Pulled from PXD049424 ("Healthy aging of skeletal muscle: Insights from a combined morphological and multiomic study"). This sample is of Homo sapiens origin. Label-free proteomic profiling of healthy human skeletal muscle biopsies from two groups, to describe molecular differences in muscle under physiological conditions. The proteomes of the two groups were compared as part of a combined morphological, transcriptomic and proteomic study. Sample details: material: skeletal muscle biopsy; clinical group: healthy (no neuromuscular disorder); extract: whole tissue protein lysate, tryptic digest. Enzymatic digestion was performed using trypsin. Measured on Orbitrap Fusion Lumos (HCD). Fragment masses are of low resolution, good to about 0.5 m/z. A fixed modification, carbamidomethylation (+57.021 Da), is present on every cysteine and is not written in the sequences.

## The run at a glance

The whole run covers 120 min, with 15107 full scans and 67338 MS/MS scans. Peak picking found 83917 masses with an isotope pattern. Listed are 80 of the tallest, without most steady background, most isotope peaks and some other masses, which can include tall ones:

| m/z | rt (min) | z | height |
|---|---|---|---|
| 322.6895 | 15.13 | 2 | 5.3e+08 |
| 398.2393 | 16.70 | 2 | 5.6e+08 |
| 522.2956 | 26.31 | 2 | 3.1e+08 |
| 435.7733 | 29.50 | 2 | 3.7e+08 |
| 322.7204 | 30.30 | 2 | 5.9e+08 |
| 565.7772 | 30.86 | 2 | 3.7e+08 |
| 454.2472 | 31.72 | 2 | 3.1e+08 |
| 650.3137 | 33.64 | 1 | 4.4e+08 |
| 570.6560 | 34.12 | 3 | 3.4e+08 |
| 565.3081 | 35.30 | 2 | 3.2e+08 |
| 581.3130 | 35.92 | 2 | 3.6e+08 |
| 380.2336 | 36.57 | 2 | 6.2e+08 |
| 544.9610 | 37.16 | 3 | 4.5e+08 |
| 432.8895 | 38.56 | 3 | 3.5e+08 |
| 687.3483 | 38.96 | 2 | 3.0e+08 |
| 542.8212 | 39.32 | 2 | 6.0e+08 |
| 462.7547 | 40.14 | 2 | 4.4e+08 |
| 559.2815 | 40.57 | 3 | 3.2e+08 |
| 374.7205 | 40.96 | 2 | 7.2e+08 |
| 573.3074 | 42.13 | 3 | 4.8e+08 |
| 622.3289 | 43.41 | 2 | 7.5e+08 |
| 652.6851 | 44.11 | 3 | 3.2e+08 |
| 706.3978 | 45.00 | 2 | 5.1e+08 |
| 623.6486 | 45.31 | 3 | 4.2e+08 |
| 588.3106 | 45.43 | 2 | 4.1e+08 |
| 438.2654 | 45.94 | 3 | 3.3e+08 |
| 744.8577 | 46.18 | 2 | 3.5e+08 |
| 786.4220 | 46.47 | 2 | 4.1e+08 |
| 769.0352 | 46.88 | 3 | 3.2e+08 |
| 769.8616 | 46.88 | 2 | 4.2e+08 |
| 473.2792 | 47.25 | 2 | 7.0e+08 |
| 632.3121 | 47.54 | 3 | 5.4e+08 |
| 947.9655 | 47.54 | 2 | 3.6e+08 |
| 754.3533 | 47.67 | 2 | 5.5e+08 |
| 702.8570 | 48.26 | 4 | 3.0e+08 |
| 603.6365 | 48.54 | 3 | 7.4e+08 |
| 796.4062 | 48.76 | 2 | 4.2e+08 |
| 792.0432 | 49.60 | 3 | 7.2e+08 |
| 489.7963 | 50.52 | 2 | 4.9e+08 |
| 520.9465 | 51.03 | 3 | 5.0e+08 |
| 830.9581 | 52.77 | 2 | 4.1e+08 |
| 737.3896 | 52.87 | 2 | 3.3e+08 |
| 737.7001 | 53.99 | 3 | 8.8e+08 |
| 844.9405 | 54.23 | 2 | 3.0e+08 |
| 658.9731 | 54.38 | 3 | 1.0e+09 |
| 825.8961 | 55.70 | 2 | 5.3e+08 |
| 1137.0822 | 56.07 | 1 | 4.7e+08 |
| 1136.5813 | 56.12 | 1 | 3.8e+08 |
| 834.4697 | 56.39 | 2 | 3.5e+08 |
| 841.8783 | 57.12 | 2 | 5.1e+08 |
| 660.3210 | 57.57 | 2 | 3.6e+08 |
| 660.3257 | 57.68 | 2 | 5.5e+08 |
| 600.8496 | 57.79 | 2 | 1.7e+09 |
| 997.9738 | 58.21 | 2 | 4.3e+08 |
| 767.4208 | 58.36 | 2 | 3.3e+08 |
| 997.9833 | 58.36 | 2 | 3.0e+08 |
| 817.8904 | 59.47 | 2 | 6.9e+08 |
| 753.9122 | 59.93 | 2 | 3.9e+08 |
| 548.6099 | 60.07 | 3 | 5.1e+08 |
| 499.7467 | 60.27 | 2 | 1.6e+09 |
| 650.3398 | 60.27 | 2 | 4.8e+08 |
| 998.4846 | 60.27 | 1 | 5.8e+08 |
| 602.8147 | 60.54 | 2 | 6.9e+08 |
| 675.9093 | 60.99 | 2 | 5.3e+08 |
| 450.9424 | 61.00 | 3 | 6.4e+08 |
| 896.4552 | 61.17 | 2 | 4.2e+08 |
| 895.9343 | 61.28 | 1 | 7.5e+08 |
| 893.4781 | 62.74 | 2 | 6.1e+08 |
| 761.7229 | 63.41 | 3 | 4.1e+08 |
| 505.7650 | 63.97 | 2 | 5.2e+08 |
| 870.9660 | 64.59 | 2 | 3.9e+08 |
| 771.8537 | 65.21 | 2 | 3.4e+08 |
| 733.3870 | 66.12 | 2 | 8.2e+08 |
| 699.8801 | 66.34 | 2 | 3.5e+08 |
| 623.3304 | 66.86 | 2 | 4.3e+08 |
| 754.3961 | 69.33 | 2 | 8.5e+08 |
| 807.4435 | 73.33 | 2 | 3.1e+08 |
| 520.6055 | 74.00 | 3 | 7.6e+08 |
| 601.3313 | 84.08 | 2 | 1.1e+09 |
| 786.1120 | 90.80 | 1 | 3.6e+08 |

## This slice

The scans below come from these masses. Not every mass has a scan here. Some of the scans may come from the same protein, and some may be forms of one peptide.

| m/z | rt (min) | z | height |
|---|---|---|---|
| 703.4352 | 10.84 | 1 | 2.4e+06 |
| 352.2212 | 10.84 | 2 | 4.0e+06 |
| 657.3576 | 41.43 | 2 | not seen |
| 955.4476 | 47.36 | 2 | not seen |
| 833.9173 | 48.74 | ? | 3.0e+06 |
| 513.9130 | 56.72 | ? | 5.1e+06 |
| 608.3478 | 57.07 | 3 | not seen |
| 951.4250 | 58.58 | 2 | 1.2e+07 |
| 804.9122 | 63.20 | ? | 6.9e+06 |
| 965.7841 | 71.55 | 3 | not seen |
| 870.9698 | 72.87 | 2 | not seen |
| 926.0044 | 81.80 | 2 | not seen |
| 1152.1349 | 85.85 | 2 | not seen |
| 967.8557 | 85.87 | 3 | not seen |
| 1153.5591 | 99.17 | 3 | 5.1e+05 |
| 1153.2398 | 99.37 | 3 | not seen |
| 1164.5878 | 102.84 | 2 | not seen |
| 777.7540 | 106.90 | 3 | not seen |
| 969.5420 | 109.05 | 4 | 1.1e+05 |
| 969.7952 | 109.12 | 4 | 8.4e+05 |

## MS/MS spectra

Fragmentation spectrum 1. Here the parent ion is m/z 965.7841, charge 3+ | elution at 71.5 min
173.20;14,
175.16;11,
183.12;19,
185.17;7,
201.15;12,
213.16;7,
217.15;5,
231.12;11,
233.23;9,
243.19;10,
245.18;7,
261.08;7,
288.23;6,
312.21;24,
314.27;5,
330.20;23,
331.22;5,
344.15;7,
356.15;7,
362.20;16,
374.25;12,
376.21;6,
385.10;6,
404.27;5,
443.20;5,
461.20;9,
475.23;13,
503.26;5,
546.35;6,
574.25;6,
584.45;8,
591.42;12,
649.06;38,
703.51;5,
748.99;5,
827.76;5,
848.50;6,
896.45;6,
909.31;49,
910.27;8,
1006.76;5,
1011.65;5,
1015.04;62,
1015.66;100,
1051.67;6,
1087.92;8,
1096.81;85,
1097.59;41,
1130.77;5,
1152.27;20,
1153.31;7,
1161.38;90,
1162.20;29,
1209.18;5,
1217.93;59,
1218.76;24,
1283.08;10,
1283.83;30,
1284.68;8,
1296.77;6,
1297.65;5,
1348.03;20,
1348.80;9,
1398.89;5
Sequence: VTEMLEYPDYELDERYQ(+0.98)EGIFVR 0.45; VTEMLEYPDYELDERYQEGIFVR picked at isotope +1 0.10
From: Titin (TTN, Q8WZ42), if the peptide is right
Matched peaks (best match):
| m/z | ion |
|---|---|
| 173.20 | a2 |
| 175.16 | y1 |
| 183.12 | b2-H2O |
| 201.15 | b2 |
| 231.12 | b4++ |
| 312.21 | b3-H2O |
| 330.20 | b3 |
| 404.27 | y3-NH3 |
| 443.20 | b4-H2O |
| 461.20 | b4 |
| 574.25 | b5 |
| 591.42 | y5 |
| 848.50 | b7-H2O |
| 909.31 | y14++ |
| 1015.66 | y16++ |
| 1096.81 | y17++ |
| 1161.38 | y18++ |
| 1209.18 | y19-H2O++ |
| 1217.93 | y19++ |
| 1283.83 | y20++ |
| 1348.03 | y21++ |
| 1398.89 | y22++ |

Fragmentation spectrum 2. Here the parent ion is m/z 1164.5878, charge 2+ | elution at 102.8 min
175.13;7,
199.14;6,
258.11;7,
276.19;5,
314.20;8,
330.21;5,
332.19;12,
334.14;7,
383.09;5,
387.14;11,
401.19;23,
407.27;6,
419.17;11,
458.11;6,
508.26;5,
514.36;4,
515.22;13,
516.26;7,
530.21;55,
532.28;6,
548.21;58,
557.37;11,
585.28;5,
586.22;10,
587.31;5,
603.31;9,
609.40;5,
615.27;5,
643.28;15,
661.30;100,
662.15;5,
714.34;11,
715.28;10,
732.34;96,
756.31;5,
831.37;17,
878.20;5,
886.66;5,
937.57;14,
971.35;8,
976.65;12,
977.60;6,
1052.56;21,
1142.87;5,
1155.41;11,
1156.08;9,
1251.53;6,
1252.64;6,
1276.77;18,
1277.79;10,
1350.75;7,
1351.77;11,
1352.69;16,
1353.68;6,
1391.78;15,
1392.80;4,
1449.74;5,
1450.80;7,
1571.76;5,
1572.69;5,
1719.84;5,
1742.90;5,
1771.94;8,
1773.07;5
Sequence: (+27.99)-VSWRPPADDGGADILGYILER 0.25; VS(+27.99)WRPPADDGGADILGYILER 0.05
Same sequence; the site is what is uncertain.
From: Titin (TTN, Q8WZ42), if the peptide is right
Matched peaks (best match):
| m/z | ion |
|---|---|
| 175.13 | y1 |
| 401.19 | b3 |
| 530.21 | y4 |
| 557.37 | b4 |
| 886.66 | y17++ |
| 937.57 | b8 |
| 976.65 | y8 |
| 977.60 | y8 13C |
| 1052.56 | b9 |
| 1155.41 | precursor-H2O++ |
| 1276.77 | y12 |
| 1277.79 | y12 13C |
| 1352.69 | b13 |
| 1353.68 | b13 13C |
| 1391.78 | y13 |
| 1392.80 | y13 13C |
| 1771.94 | y17 |
| 1773.07 | y17 13C |

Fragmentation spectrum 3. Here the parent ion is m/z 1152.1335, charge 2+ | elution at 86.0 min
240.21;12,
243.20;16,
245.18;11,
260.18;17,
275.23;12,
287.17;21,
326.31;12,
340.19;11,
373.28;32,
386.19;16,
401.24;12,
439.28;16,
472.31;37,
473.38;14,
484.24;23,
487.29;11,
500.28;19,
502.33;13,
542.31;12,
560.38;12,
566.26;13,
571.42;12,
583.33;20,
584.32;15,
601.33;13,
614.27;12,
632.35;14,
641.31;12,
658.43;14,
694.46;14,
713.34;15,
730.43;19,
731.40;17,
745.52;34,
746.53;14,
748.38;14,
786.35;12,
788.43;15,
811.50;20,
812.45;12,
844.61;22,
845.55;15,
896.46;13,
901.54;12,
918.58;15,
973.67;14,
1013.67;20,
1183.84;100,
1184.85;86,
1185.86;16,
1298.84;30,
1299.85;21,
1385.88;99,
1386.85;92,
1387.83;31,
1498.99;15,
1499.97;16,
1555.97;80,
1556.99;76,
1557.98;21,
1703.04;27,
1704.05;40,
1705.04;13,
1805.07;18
Sequence: VSAQNTFGISDPLEVSSVVIIK 0.99
From: Titin (TTN, Q8WZ42)
Matched peaks:
| m/z | ion |
|---|---|
| 240.21 | b3-H2O |
| 243.20 | y2-NH3 |
| 260.18 | y2 |
| 373.28 | y3 |
| 386.19 | b4 |
| 472.31 | y4 |
| 473.38 | y4 13C |
| 500.28 | b5 |
| 571.42 | y5 |
| 583.33 | b6-H2O |
| 601.33 | b6 |
| 658.43 | y6 |
| 730.43 | b7-H2O |
| 745.52 | y7 |
| 746.53 | y7 13C |
| 748.38 | b7 |
| 788.43 | b8-NH3 |
| 844.61 | y8 |
| 845.55 | y8 13C |
| 901.54 | b9-NH3 |
| 918.58 | b9 |
| 973.67 | y9 |
| 1183.84 | y11 |
| 1184.85 | y11 13C |
| 1298.84 | y12 |
| 1299.85 | y12 13C |
| 1385.88 | y13 |
| 1386.85 | y13 13C |
| 1498.99 | y14 |
| 1499.97 | y14 13C |
| 1555.97 | y15 |
| 1556.99 | y15 13C |
| 1703.04 | y16 |

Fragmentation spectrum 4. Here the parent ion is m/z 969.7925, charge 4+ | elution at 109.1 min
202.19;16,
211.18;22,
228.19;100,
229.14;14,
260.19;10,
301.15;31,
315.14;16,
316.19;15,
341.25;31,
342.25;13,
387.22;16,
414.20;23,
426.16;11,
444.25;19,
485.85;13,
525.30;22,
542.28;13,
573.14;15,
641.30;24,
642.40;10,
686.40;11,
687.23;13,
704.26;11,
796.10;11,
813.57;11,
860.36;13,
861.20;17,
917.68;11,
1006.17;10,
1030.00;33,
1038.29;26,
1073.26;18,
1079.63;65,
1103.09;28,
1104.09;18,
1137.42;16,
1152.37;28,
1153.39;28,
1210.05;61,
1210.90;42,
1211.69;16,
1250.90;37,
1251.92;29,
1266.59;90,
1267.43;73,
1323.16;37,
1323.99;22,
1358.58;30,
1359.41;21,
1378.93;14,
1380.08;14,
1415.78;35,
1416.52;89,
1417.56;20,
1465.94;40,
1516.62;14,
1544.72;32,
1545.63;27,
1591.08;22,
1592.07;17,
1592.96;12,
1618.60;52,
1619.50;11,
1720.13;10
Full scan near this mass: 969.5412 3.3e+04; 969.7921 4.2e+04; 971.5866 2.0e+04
Sequence: VQLSNVFGTVDAILDVEIQDKPDKPTGPIVIEALLK picked at isotope +1 0.50; VQLSNVFGTVDAILDVEIQ(+0.98)DKPDKPTGPIVIEALLK 0.30
The 1 Da shift has two readings: isotope or deamidation.
From: Titin (TTN, Q8WZ42)
Matched peaks (best match):
| m/z | ion |
|---|---|
| 211.18 | b2-NH3 |
| 228.19 | b2 |
| 260.19 | y2 |
| 341.25 | b3 |
| 444.25 | y4 |
| 525.30 | b5-NH3 |
| 542.28 | b5 |
| 573.14 | y5 |
| 641.30 | b6 |
| 642.40 | b6 13C |
| 686.40 | y6 |
| 796.10 | y15++ |
| 860.36 | y16++ |
| 917.68 | y17++ |
| 1030.00 | y29+++ |
| 1038.29 | y19++ |
| 1103.09 | y20++ |
| 1152.37 | y21++ |
| 1210.05 | y22++ |
| 1250.90 | y12 |
| 1251.92 | y12 13C |
| 1266.59 | y23++ |
| 1323.16 | y24++ |
| 1358.58 | y25++ |
| 1378.93 | y13 |
| 1380.08 | y13 13C |
| 1415.78 | y26++ |
| 1544.72 | y29++ |
| 1591.08 | y15 |
| 1592.07 | y15 13C |

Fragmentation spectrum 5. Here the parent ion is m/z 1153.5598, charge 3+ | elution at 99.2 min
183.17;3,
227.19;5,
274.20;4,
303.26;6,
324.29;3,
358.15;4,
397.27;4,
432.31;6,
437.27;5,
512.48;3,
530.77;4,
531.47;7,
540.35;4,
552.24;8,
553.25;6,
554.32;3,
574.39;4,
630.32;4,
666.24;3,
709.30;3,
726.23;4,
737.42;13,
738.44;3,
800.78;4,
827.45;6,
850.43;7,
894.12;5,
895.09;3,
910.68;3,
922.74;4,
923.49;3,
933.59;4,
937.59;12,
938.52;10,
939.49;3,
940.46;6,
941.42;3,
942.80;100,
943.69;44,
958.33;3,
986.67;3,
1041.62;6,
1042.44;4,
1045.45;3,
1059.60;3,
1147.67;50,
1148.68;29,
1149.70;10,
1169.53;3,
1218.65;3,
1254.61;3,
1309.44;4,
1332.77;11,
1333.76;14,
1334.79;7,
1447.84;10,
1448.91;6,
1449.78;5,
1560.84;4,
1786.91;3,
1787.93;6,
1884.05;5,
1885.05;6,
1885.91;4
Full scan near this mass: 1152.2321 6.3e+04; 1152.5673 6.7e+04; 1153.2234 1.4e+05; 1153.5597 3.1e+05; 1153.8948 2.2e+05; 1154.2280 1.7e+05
Sequence: IDEIDATSITISWEPPELDGGAPLSGYVVEQR picked at isotope +1 0.80
From: Titin (TTN, Q8WZ42), if the peptide is right
Matched peaks:
| m/z | ion |
|---|---|
| 303.26 | y2 |
| 358.15 | b3 |
| 397.27 | y6++ |
| 432.31 | y3 |
| 531.47 | y4 |
| 574.39 | y10++ |
| 827.45 | b8-H2O |
| 850.43 | y7 |
| 894.12 | y17++ |
| 933.59 | y18-H2O++ |
| 937.59 | y8 |
| 942.80 | y18++ |
| 1041.62 | b10-H2O |
| 1042.44 | b10-H2O 13C |
| 1059.60 | b10 |
| 1147.67 | y10 |
| 1148.68 | y10 13C |
| 1218.65 | y11 |
| 1332.77 | y13 |
| 1447.84 | y14 |
| 1448.91 | y14 13C |
| 1560.84 | y15 |
| 1786.91 | y17 |
| 1884.05 | y18 |
| 1885.05 | y18 13C |

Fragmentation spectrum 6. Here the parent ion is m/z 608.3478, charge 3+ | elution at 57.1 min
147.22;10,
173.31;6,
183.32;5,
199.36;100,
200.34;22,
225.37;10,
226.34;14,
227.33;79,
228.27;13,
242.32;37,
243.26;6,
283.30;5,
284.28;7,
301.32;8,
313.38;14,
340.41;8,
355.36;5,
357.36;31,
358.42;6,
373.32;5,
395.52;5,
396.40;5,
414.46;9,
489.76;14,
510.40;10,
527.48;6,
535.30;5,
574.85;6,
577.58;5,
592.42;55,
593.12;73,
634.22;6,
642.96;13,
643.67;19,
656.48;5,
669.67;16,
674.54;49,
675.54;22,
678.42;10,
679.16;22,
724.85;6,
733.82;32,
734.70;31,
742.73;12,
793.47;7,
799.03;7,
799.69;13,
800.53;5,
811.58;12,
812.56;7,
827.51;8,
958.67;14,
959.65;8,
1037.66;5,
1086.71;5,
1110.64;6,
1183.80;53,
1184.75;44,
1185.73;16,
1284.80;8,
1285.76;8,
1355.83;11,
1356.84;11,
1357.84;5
Sequence: LLLQATPQFHPGYPLK 0.99
From: Titin (TTN, Q8WZ42)
Matched peaks:
| m/z | ion |
|---|---|
| 147.22 | y1 |
| 199.36 | a2 |
| 227.33 | b2 |
| 242.32 | y2-H2O |
| 340.41 | b3 |
| 357.36 | y3 |
| 358.42 | y3 13C |
| 395.52 | y10+++ |
| 577.58 | y5 |
| 592.42 | y10++ |
| 642.96 | y11++ |
| 643.67 | b12-H2O++ |
| 656.48 | y6-H2O |
| 669.67 | y12-H2O++ |
| 674.54 | y6 |
| 675.54 | y6 13C |
| 678.42 | y12++ |
| 742.73 | y13++ |
| 793.47 | y7-H2O |
| 799.03 | y14++ |
| 811.58 | y7 |
| 812.56 | y7 13C |
| 958.67 | y8 |
| 959.65 | y8 13C |
| 1086.71 | y9 |
| 1183.80 | y10 |
| 1184.75 | y10 13C |
| 1284.80 | y11 |
| 1285.76 | b12-H2O |
| 1355.83 | y12 |
| 1356.84 | y12 13C |

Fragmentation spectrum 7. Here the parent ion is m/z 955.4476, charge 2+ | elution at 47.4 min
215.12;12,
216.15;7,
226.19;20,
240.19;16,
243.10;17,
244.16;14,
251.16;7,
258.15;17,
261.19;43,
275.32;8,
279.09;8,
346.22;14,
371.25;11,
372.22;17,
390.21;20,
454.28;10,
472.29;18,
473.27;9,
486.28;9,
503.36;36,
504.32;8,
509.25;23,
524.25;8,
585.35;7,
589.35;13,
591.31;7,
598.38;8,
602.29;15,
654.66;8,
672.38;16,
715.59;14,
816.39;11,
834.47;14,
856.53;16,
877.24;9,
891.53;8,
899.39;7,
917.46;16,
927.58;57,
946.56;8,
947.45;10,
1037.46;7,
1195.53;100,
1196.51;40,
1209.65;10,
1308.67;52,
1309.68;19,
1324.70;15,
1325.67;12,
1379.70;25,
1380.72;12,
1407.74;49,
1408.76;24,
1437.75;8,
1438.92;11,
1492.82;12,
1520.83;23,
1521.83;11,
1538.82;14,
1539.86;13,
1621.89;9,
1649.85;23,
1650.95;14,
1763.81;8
Sequence: (+27.99)-EADRGDSGTYDLVLENK 0.30
From: Titin (TTN, Q8WZ42), if the peptide is right
Matched peaks:
| m/z | ion |
|---|---|
| 261.19 | y2 |
| 372.22 | y3-H2O |
| 390.21 | y3 |
| 472.29 | a4 |
| 486.28 | y4-NH3 |
| 503.36 | y4 |
| 504.32 | y4 13C |
| 585.35 | y5-NH3 |
| 598.38 | b11++ |
| 672.38 | b6 |
| 715.59 | y6 |
| 816.39 | b8 |
| 877.24 | y16++ |
| 899.39 | b9-H2O |
| 917.46 | b9 |
| 946.56 | precursor-H2O++ |
| 1195.53 | b11 |
| 1196.51 | b11 13C |
| 1308.67 | b12 |
| 1309.68 | b12 13C |
| 1379.70 | a13 |
| 1407.74 | b13 |
| 1408.76 | b13 13C |
| 1492.82 | a14 |
| 1520.83 | b14 |
| 1521.83 | b14 13C |
| 1649.85 | b15 |
| 1650.95 | b15 13C |
| 1763.81 | b16 |

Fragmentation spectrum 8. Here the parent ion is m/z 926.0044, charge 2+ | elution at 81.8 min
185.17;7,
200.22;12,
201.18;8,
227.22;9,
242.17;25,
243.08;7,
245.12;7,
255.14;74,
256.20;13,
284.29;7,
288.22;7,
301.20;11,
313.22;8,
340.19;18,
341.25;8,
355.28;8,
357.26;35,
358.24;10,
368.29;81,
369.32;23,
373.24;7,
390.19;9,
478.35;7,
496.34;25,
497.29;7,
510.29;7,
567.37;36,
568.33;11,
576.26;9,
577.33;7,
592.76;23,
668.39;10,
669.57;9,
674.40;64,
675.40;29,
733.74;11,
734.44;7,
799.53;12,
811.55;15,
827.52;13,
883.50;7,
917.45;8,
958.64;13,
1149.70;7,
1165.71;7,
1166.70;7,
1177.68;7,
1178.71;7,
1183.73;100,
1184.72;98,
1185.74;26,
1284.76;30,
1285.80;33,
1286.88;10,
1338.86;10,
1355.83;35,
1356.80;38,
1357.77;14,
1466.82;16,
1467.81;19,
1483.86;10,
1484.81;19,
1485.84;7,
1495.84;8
Compared with scan 6, this peptide measures about 27.97 Da heavier. Shared peaks include that scan's y3, y5, y6, y7, y8, y10, y11 and y12. Moved by the same mass: that scan's b2 to 255.14, b3 to 368.29.
Sequence: (+27.99)-LLLQATPQFHPGYPLK 0.90
From: Titin (TTN, Q8WZ42)
Matched peaks:
| m/z | ion |
|---|---|
| 227.22 | a2 |
| 242.17 | y2-H2O |
| 255.14 | b2 |
| 340.19 | a3 or y3-NH3 |
| 357.26 | y3 |
| 358.24 | y3 13C |
| 368.29 | b3 |
| 369.32 | b3 13C |
| 478.35 | b4-H2O |
| 496.34 | b4 |
| 497.29 | b4 13C |
| 567.37 | b5 |
| 568.33 | b5 13C |
| 577.33 | y5 |
| 668.39 | b6 |
| 674.40 | y6 |
| 675.40 | y6 13C |
| 811.55 | y7 |
| 958.64 | y8 |
| 1149.70 | a10 |
| 1165.71 | y10-H2O |
| 1166.70 | y10-NH3 |
| 1177.68 | b10 |
| 1178.71 | b10 13C |
| 1183.73 | y10 |
| 1284.76 | y11 |
| 1355.83 | y12 |
| 1466.82 | a13 or y13-NH3 |
| 1483.86 | y13 |

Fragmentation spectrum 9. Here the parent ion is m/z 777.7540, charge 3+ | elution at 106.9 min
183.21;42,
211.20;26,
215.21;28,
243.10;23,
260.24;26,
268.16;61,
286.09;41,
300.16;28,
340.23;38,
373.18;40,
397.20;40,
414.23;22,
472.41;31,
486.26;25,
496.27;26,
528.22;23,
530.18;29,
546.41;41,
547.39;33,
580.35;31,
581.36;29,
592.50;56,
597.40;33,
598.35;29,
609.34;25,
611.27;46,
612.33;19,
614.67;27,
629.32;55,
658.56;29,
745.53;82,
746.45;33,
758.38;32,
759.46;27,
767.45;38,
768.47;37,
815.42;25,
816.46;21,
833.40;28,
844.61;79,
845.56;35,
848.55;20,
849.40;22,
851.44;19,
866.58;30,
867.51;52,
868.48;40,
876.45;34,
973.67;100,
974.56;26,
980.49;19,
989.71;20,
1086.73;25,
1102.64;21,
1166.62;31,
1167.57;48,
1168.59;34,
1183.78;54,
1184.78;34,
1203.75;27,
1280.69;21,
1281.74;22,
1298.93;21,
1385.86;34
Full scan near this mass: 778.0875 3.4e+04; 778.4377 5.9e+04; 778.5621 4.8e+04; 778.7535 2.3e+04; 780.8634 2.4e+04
Compared with scan 3, this peptide measures about 27.99 Da heavier. Shared peaks include scan 3's y4, y6, y7, y8, y9, y11, y12 and y13. Shifted by that mass: that scan's b4 to 414.23, b5 to 528.22, b6 to 629.32.
Sequence: (+27.99)-VSAQNTFGISDPLEVSSVVIIK 0.80; VS(+27.99)AQNTFGISDPLEVSSVVIIK 0.05
Same sequence; the site is what is uncertain.
From: Titin (TTN, Q8WZ42)
Matched peaks (best match):
| m/z | ion |
|---|---|
| 215.21 | b2 |
| 260.24 | y2 |
| 268.16 | b3-H2O |
| 286.09 | b3 |
| 373.18 | y3 |
| 397.20 | b4-NH3 |
| 414.23 | b4 |
| 472.41 | y4 |
| 528.22 | b5 |
| 592.50 | y11++ |
| 629.32 | b6 |
| 658.56 | y6 |
| 745.53 | y7 |
| 746.45 | y7 13C |
| 758.38 | b7-H2O |
| 815.42 | b8-H2O |
| 833.40 | b8 |
| 844.61 | y8 |
| 845.56 | y8 13C |
| 973.67 | y9 |
| 974.56 | y9 13C |
| 1086.73 | y10 |
| 1102.64 | y21++ |
| 1183.78 | y11 |
| 1184.78 | y11 13C |
| 1281.74 | y12-NH3 |
| 1298.93 | y12 |
| 1385.86 | y13 |

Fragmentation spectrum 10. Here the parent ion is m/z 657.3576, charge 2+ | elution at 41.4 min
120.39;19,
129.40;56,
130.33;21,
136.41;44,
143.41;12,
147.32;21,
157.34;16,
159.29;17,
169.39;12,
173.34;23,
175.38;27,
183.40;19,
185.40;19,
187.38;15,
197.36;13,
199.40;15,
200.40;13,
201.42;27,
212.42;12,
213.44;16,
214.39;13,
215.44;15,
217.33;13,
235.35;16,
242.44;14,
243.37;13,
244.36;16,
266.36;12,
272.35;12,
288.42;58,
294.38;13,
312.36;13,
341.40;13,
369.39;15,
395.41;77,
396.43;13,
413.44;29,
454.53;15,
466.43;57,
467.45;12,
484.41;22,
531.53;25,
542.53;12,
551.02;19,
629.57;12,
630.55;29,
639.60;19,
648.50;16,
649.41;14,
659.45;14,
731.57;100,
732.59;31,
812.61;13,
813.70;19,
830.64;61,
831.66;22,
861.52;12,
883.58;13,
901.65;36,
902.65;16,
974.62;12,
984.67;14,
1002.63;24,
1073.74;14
Sequence: ET(-18.01)VTAVTVQDLR 0.50; E(-18.01)TVTAVTVQDLR 0.25; ETVT(-18.01)AVTVQDLR 0.15
Same sequence; the site is what is uncertain.
From: Titin (TTN, Q8WZ42)
Matched peaks (best match):
| m/z | ion |
|---|---|
| 157.34 | y1-H2O |
| 175.38 | y1 |
| 288.42 | y2 |
| 294.38 | b3-H2O |
| 312.36 | b3 |
| 395.41 | b4-H2O |
| 396.43 | b4-H2O 13C |
| 413.44 | b4 |
| 466.43 | b5-H2O |
| 467.45 | b5-H2O 13C |
| 484.41 | b5 |
| 531.53 | y4 |
| 630.55 | y5 |
| 648.50 | precursor-H2O++ |
| 731.57 | y6 |
| 732.59 | y6 13C |
| 812.61 | y7-H2O |
| 830.64 | y7 |
| 831.66 | y7 13C |
| 901.65 | y8 |
| 902.65 | y8 13C |
| 984.67 | y9-H2O |
| 1002.63 | y9 |

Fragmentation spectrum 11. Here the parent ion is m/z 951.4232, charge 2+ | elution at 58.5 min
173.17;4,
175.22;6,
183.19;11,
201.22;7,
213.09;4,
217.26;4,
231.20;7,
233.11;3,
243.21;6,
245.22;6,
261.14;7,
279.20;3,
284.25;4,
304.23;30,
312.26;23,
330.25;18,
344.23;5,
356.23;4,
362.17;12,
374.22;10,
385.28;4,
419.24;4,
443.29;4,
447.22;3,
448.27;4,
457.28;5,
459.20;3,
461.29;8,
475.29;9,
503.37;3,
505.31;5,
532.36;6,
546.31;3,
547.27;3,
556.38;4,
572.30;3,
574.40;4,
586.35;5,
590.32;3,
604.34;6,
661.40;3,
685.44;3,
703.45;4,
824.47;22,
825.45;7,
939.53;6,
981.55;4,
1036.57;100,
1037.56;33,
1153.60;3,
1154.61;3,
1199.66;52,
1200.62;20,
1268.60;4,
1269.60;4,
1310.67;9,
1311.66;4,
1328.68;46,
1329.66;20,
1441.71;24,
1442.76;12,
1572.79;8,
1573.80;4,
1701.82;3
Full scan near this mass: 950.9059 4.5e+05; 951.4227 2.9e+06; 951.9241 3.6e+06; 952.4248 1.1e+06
Sequence: VTEMLEYPDYELDER 0.99
From: Titin (TTN, Q8WZ42)
Matched peaks:
| m/z | ion |
|---|---|
| 173.17 | a2 |
| 175.22 | y1 |
| 183.19 | b2-H2O |
| 201.22 | b2 |
| 304.23 | y2 |
| 312.26 | b3-H2O |
| 330.25 | b3 |
| 419.24 | y3 |
| 443.29 | b4-H2O |
| 461.29 | b4 |
| 532.36 | y4 |
| 546.31 | a5 |
| 556.38 | b5-H2O |
| 574.40 | b5 |
| 661.40 | y5 |
| 685.44 | b6-H2O |
| 703.45 | b6 |
| 824.47 | y6 |
| 825.45 | y6 13C |
| 939.53 | y7 |
| 1036.57 | y8 |
| 1037.56 | y8 13C |
| 1199.66 | y9 |
| 1200.62 | y9 13C |
| 1310.67 | y10-H2O |
| 1328.68 | y10 |
| 1329.66 | y10 13C |
| 1441.71 | y11 |
| 1442.76 | y11 13C |
| 1572.79 | y12 |
| 1573.80 | y12 13C |
| 1701.82 | y13 |

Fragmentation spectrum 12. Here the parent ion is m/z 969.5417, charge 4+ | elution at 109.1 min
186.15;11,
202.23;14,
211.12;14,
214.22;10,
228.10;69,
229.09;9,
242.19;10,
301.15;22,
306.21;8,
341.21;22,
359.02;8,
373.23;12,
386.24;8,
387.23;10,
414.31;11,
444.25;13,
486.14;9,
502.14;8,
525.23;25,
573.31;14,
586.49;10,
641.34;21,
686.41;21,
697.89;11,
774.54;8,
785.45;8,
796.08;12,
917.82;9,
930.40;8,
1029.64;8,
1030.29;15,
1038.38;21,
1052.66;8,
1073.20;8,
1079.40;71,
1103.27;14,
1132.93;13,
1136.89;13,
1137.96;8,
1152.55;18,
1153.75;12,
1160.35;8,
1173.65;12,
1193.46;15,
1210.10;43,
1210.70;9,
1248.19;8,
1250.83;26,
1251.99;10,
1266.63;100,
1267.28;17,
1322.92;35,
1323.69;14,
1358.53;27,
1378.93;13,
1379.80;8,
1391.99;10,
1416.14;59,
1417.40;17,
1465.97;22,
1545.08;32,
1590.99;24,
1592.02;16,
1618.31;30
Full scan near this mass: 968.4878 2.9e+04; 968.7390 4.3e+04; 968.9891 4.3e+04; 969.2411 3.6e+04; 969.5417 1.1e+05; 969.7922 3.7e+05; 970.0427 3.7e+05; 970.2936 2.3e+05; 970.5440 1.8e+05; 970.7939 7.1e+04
Sequence: VQLSNVFGTVDAILDVEIQDKPDKPTGPIVIEALLK 0.99
From: Titin (TTN, Q8WZ42)
Matched peaks:
| m/z | ion |
|---|---|
| 211.12 | b2-NH3 |
| 228.10 | b2 |
| 242.19 | y2-H2O |
| 341.21 | b3 |
| 373.23 | y3 |
| 444.25 | y4 |
| 525.23 | b5-NH3 |
| 573.31 | y5 |
| 641.34 | b6 |
| 686.41 | y6 |
| 785.45 | y7 |
| 796.08 | y15++ |
| 1038.38 | y19++ |
| 1052.66 | y10 |
| 1079.40 | b20++ or y30+++ |
| 1152.55 | y21++ |
| 1153.75 | y11 |
| 1210.10 | y22++ |
| 1250.83 | y12 |
| 1251.99 | y12 13C |
| 1266.63 | y23++ |
| 1322.92 | y24++ |
| 1358.53 | y25++ |
| 1378.93 | y13 |
| 1379.80 | y13 13C |
| 1416.14 | y26++ |
| 1590.99 | y15 |
| 1592.02 | y15 13C |
| 1618.31 | y30++ |

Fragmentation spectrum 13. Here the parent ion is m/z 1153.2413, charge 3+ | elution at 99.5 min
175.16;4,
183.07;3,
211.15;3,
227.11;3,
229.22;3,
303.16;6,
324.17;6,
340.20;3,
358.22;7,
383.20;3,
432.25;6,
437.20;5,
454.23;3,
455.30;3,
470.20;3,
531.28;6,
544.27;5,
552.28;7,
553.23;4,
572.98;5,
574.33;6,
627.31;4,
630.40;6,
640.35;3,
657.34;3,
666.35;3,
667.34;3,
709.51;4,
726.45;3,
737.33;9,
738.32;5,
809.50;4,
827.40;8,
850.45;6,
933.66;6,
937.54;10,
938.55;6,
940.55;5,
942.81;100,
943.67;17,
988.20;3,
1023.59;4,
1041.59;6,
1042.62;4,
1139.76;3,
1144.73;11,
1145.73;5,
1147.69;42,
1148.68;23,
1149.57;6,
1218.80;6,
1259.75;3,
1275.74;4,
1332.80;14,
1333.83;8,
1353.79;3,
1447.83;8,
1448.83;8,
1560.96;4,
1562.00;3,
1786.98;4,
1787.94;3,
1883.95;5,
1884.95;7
Sequence: IDEIDATSITISWEPPELDGGAPLSGYVVEQR 0.99
From: Titin (TTN, Q8WZ42)
Matched peaks:
| m/z | ion |
|---|---|
| 175.16 | y1 |
| 211.15 | b2-H2O |
| 229.22 | b2 |
| 303.16 | y2 |
| 340.20 | b3-H2O |
| 358.22 | b3 |
| 432.25 | y3 |
| 531.28 | y4 |
| 574.33 | y10++ |
| 630.40 | y5 |
| 657.34 | b6 |
| 827.40 | b8-H2O |
| 850.45 | y7 |
| 933.66 | y18-H2O++ |
| 937.54 | y8 |
| 938.55 | y8 13C |
| 942.81 | y18++ |
| 1041.59 | b10-H2O |
| 1042.62 | b10-H2O 13C |
| 1144.73 | a11 |
| 1147.69 | y10 |
| 1148.68 | y10 13C |
| 1218.80 | y11 |
| 1259.75 | b12 |
| 1275.74 | y12 |
| 1332.80 | y13 |
| 1333.83 | y13 13C |
| 1447.83 | y14 |
| 1448.83 | y14 13C |
| 1560.96 | y15 |
| 1562.00 | y15 13C |
| 1786.98 | y17 |
| 1787.94 | y17 13C |
| 1883.95 | y18 |
| 1884.95 | y18 13C |

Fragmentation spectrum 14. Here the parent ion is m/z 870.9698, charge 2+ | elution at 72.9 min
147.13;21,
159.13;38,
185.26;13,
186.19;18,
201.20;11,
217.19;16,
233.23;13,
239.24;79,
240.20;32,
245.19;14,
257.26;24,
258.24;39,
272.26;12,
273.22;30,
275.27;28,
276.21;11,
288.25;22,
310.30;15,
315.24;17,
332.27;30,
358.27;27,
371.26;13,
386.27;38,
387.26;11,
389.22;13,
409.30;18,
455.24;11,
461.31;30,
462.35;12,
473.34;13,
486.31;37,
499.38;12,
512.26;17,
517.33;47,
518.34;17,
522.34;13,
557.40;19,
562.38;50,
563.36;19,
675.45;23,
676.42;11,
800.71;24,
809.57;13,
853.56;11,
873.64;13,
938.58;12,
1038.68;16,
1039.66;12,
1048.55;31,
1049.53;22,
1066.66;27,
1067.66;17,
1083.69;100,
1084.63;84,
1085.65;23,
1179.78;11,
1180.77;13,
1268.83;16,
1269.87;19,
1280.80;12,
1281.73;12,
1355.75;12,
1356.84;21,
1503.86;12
Sequence: (+27.99)-IPFSGKPDPVITWQK 0.90
From: Titin (TTN, Q8WZ42)
Matched peaks:
| m/z | ion |
|---|---|
| 147.13 | y1 |
| 159.13 | immonium W |
| 239.24 | b2 |
| 257.26 | y2-H2O |
| 258.24 | y2-NH3 |
| 275.27 | y2 |
| 358.27 | a3 |
| 386.27 | b3 |
| 387.26 | b3 13C |
| 455.24 | b4-H2O |
| 461.31 | y3 |
| 462.35 | y3 13C |
| 473.34 | b4 |
| 512.26 | b5-H2O |
| 562.38 | y4 |
| 563.36 | y4 13C |
| 675.45 | y5 |
| 676.42 | y5 13C |
| 800.71 | y14++ |
| 853.56 | y7-H2O or b8-NH3 |
| 1038.68 | a10 |
| 1048.55 | b10-H2O |
| 1049.53 | b10-H2O 13C |
| 1066.66 | b10 |
| 1067.66 | b10 13C |
| 1083.69 | y9 |
| 1084.63 | y9 13C |
| 1179.78 | b11 |
| 1268.83 | y11 |
| 1280.80 | b12 |
| 1281.73 | b12 13C |
| 1355.75 | y12 |

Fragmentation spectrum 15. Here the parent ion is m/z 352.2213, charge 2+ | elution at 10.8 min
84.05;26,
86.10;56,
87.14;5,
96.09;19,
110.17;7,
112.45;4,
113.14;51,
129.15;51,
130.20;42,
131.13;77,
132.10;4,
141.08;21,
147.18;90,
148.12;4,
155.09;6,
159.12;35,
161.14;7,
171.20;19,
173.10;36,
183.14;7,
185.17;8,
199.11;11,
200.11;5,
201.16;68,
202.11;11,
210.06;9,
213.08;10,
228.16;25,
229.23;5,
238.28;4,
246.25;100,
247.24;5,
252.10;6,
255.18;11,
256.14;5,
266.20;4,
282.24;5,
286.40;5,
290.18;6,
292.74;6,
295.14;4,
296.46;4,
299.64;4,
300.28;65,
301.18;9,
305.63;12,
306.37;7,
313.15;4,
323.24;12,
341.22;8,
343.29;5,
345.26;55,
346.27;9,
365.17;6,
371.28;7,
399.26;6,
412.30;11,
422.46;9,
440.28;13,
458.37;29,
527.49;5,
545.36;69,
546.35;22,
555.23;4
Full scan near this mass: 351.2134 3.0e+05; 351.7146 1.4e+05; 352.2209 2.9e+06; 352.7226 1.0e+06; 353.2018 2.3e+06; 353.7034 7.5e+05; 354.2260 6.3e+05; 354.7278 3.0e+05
Sequence: GTSLVVK 0.99
From: Titin (TTN, Q8WZ42)
Matched peaks:
| m/z | ion |
|---|---|
| 86.10 | immonium L/I |
| 129.15 | y1-H2O |
| 131.13 | a2 |
| 141.08 | b2-H2O |
| 147.18 | y1 |
| 159.12 | b2 |
| 228.16 | b3-H2O |
| 246.25 | y2 |
| 341.22 | b4-H2O |
| 345.26 | y3 |
| 440.28 | b5-H2O |
| 458.37 | y4 |
| 527.49 | y5-H2O |
| 545.36 | y5 |
| 546.35 | y5 13C |

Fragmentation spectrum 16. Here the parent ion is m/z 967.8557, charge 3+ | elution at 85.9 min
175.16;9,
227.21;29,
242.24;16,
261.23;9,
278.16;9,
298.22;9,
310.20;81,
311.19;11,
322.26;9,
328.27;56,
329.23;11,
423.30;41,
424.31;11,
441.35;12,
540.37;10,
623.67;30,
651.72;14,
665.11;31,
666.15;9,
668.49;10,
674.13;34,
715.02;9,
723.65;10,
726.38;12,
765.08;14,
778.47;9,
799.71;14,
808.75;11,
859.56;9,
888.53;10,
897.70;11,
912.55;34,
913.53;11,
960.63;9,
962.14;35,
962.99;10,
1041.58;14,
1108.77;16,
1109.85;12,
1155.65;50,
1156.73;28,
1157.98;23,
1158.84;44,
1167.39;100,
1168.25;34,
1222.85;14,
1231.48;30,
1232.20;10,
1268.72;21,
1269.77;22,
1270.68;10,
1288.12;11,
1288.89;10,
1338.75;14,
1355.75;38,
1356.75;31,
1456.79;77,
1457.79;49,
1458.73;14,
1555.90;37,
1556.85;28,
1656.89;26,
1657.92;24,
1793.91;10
Sequence: (+27.99)-VVTLKPTVLEHTVTSLNEGEQYLFR 0.85
From: Titin (TTN, Q8WZ42)
Matched peaks:
| m/z | ion |
|---|---|
| 175.16 | y1 |
| 227.21 | b2 |
| 310.20 | b3-H2O |
| 322.26 | y2 |
| 328.27 | b3 |
| 423.30 | b4-H2O |
| 424.31 | b4-H2O 13C |
| 441.35 | b4 |
| 623.67 | b11++ |
| 665.11 | b12-H2O++ |
| 674.13 | b12++ |
| 723.65 | b13++ |
| 726.38 | y5 |
| 765.08 | b14-H2O++ |
| 778.47 | y13++ |
| 808.75 | b15-H2O++ |
| 888.53 | y15-H2O++ |
| 897.70 | y15++ |
| 912.55 | y7 |
| 913.53 | y7 13C |
| 1041.58 | y8 |
| 1108.77 | b10 |
| 1109.85 | b10 13C |
| 1155.65 | y9 |
| 1156.73 | y9 13C |
| 1167.39 | y20++ |
| 1231.48 | y21++ |
| 1268.72 | y10 |
| 1288.12 | y22++ |
| 1355.75 | y11 |
| 1356.75 | y11 13C |
| 1456.79 | y12 |
| 1457.79 | y12 13C |
| 1555.90 | y13 |
| 1556.85 | y13 13C |
| 1656.89 | y14 |
| 1657.92 | y14 13C |
| 1793.91 | y15 |

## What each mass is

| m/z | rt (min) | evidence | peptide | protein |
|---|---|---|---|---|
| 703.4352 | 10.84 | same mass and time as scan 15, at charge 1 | GTSLVVK | TTN |
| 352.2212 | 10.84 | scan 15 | GTSLVVK | TTN |
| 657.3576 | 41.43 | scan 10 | ET(-18.01)VTAVTVQDLR (site uncertain) | TTN |
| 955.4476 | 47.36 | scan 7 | (+27.99)-EADRGDSGTYDLVLENK (only a guess) | TTN, if the peptide is right |
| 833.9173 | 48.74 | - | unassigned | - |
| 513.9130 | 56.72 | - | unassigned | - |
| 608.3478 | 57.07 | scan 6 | LLLQATPQFHPGYPLK | TTN |
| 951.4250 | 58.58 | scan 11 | VTEMLEYPDYELDER | TTN |
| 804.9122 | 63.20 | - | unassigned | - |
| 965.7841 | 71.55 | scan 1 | VTEMLEYPDYELDERYQ(+0.98)EGIFVR (only a guess) | TTN, if the peptide is right |
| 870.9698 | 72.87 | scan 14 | (+27.99)-IPFSGKPDPVITWQK | TTN |
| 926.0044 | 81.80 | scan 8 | (+27.99)-LLLQATPQFHPGYPLK | TTN |
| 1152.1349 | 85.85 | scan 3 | VSAQNTFGISDPLEVSSVVIIK | TTN |
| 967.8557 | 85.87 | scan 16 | (+27.99)-VVTLKPTVLEHTVTSLNEGEQYLFR | TTN |
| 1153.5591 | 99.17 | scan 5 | IDEIDATSITISWEPPELDGGAPLSGYVVEQR picked at isotope +1 (uncertain) | TTN, if the peptide is right |
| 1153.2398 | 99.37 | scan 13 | IDEIDATSITISWEPPELDGGAPLSGYVVEQR | TTN |
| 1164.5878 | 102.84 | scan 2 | (+27.99)-VSWRPPADDGGADILGYILER (only a guess) | TTN, if the peptide is right |
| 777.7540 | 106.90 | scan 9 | (+27.99)-VSAQNTFGISDPLEVSSVVIIK (site uncertain) | TTN |
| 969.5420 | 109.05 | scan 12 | VQLSNVFGTVDAILDVEIQDKPDKPTGPIVIEALLK | TTN |
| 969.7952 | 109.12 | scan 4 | VQLSNVFGTVDAILDVEIQDKPDKPTGPIVIEALLK picked at isotope +1 (uncertain) | TTN |

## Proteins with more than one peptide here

- Scans 3, 4, 6, 8, 9, 10, 11, 12, 13, 14, 15 and 16: 9 peptides of Titin (TTN, Q8WZ42). These scans cover residues 30611-30635, 30649-30660, 30768-30799, 31054-31068, 31211-31217, 31547-31562, 31629-31664, 31725-31746 and 31976-31990 of its 34350 residues. Scans 1, 2, 5 and 7 may belong here too.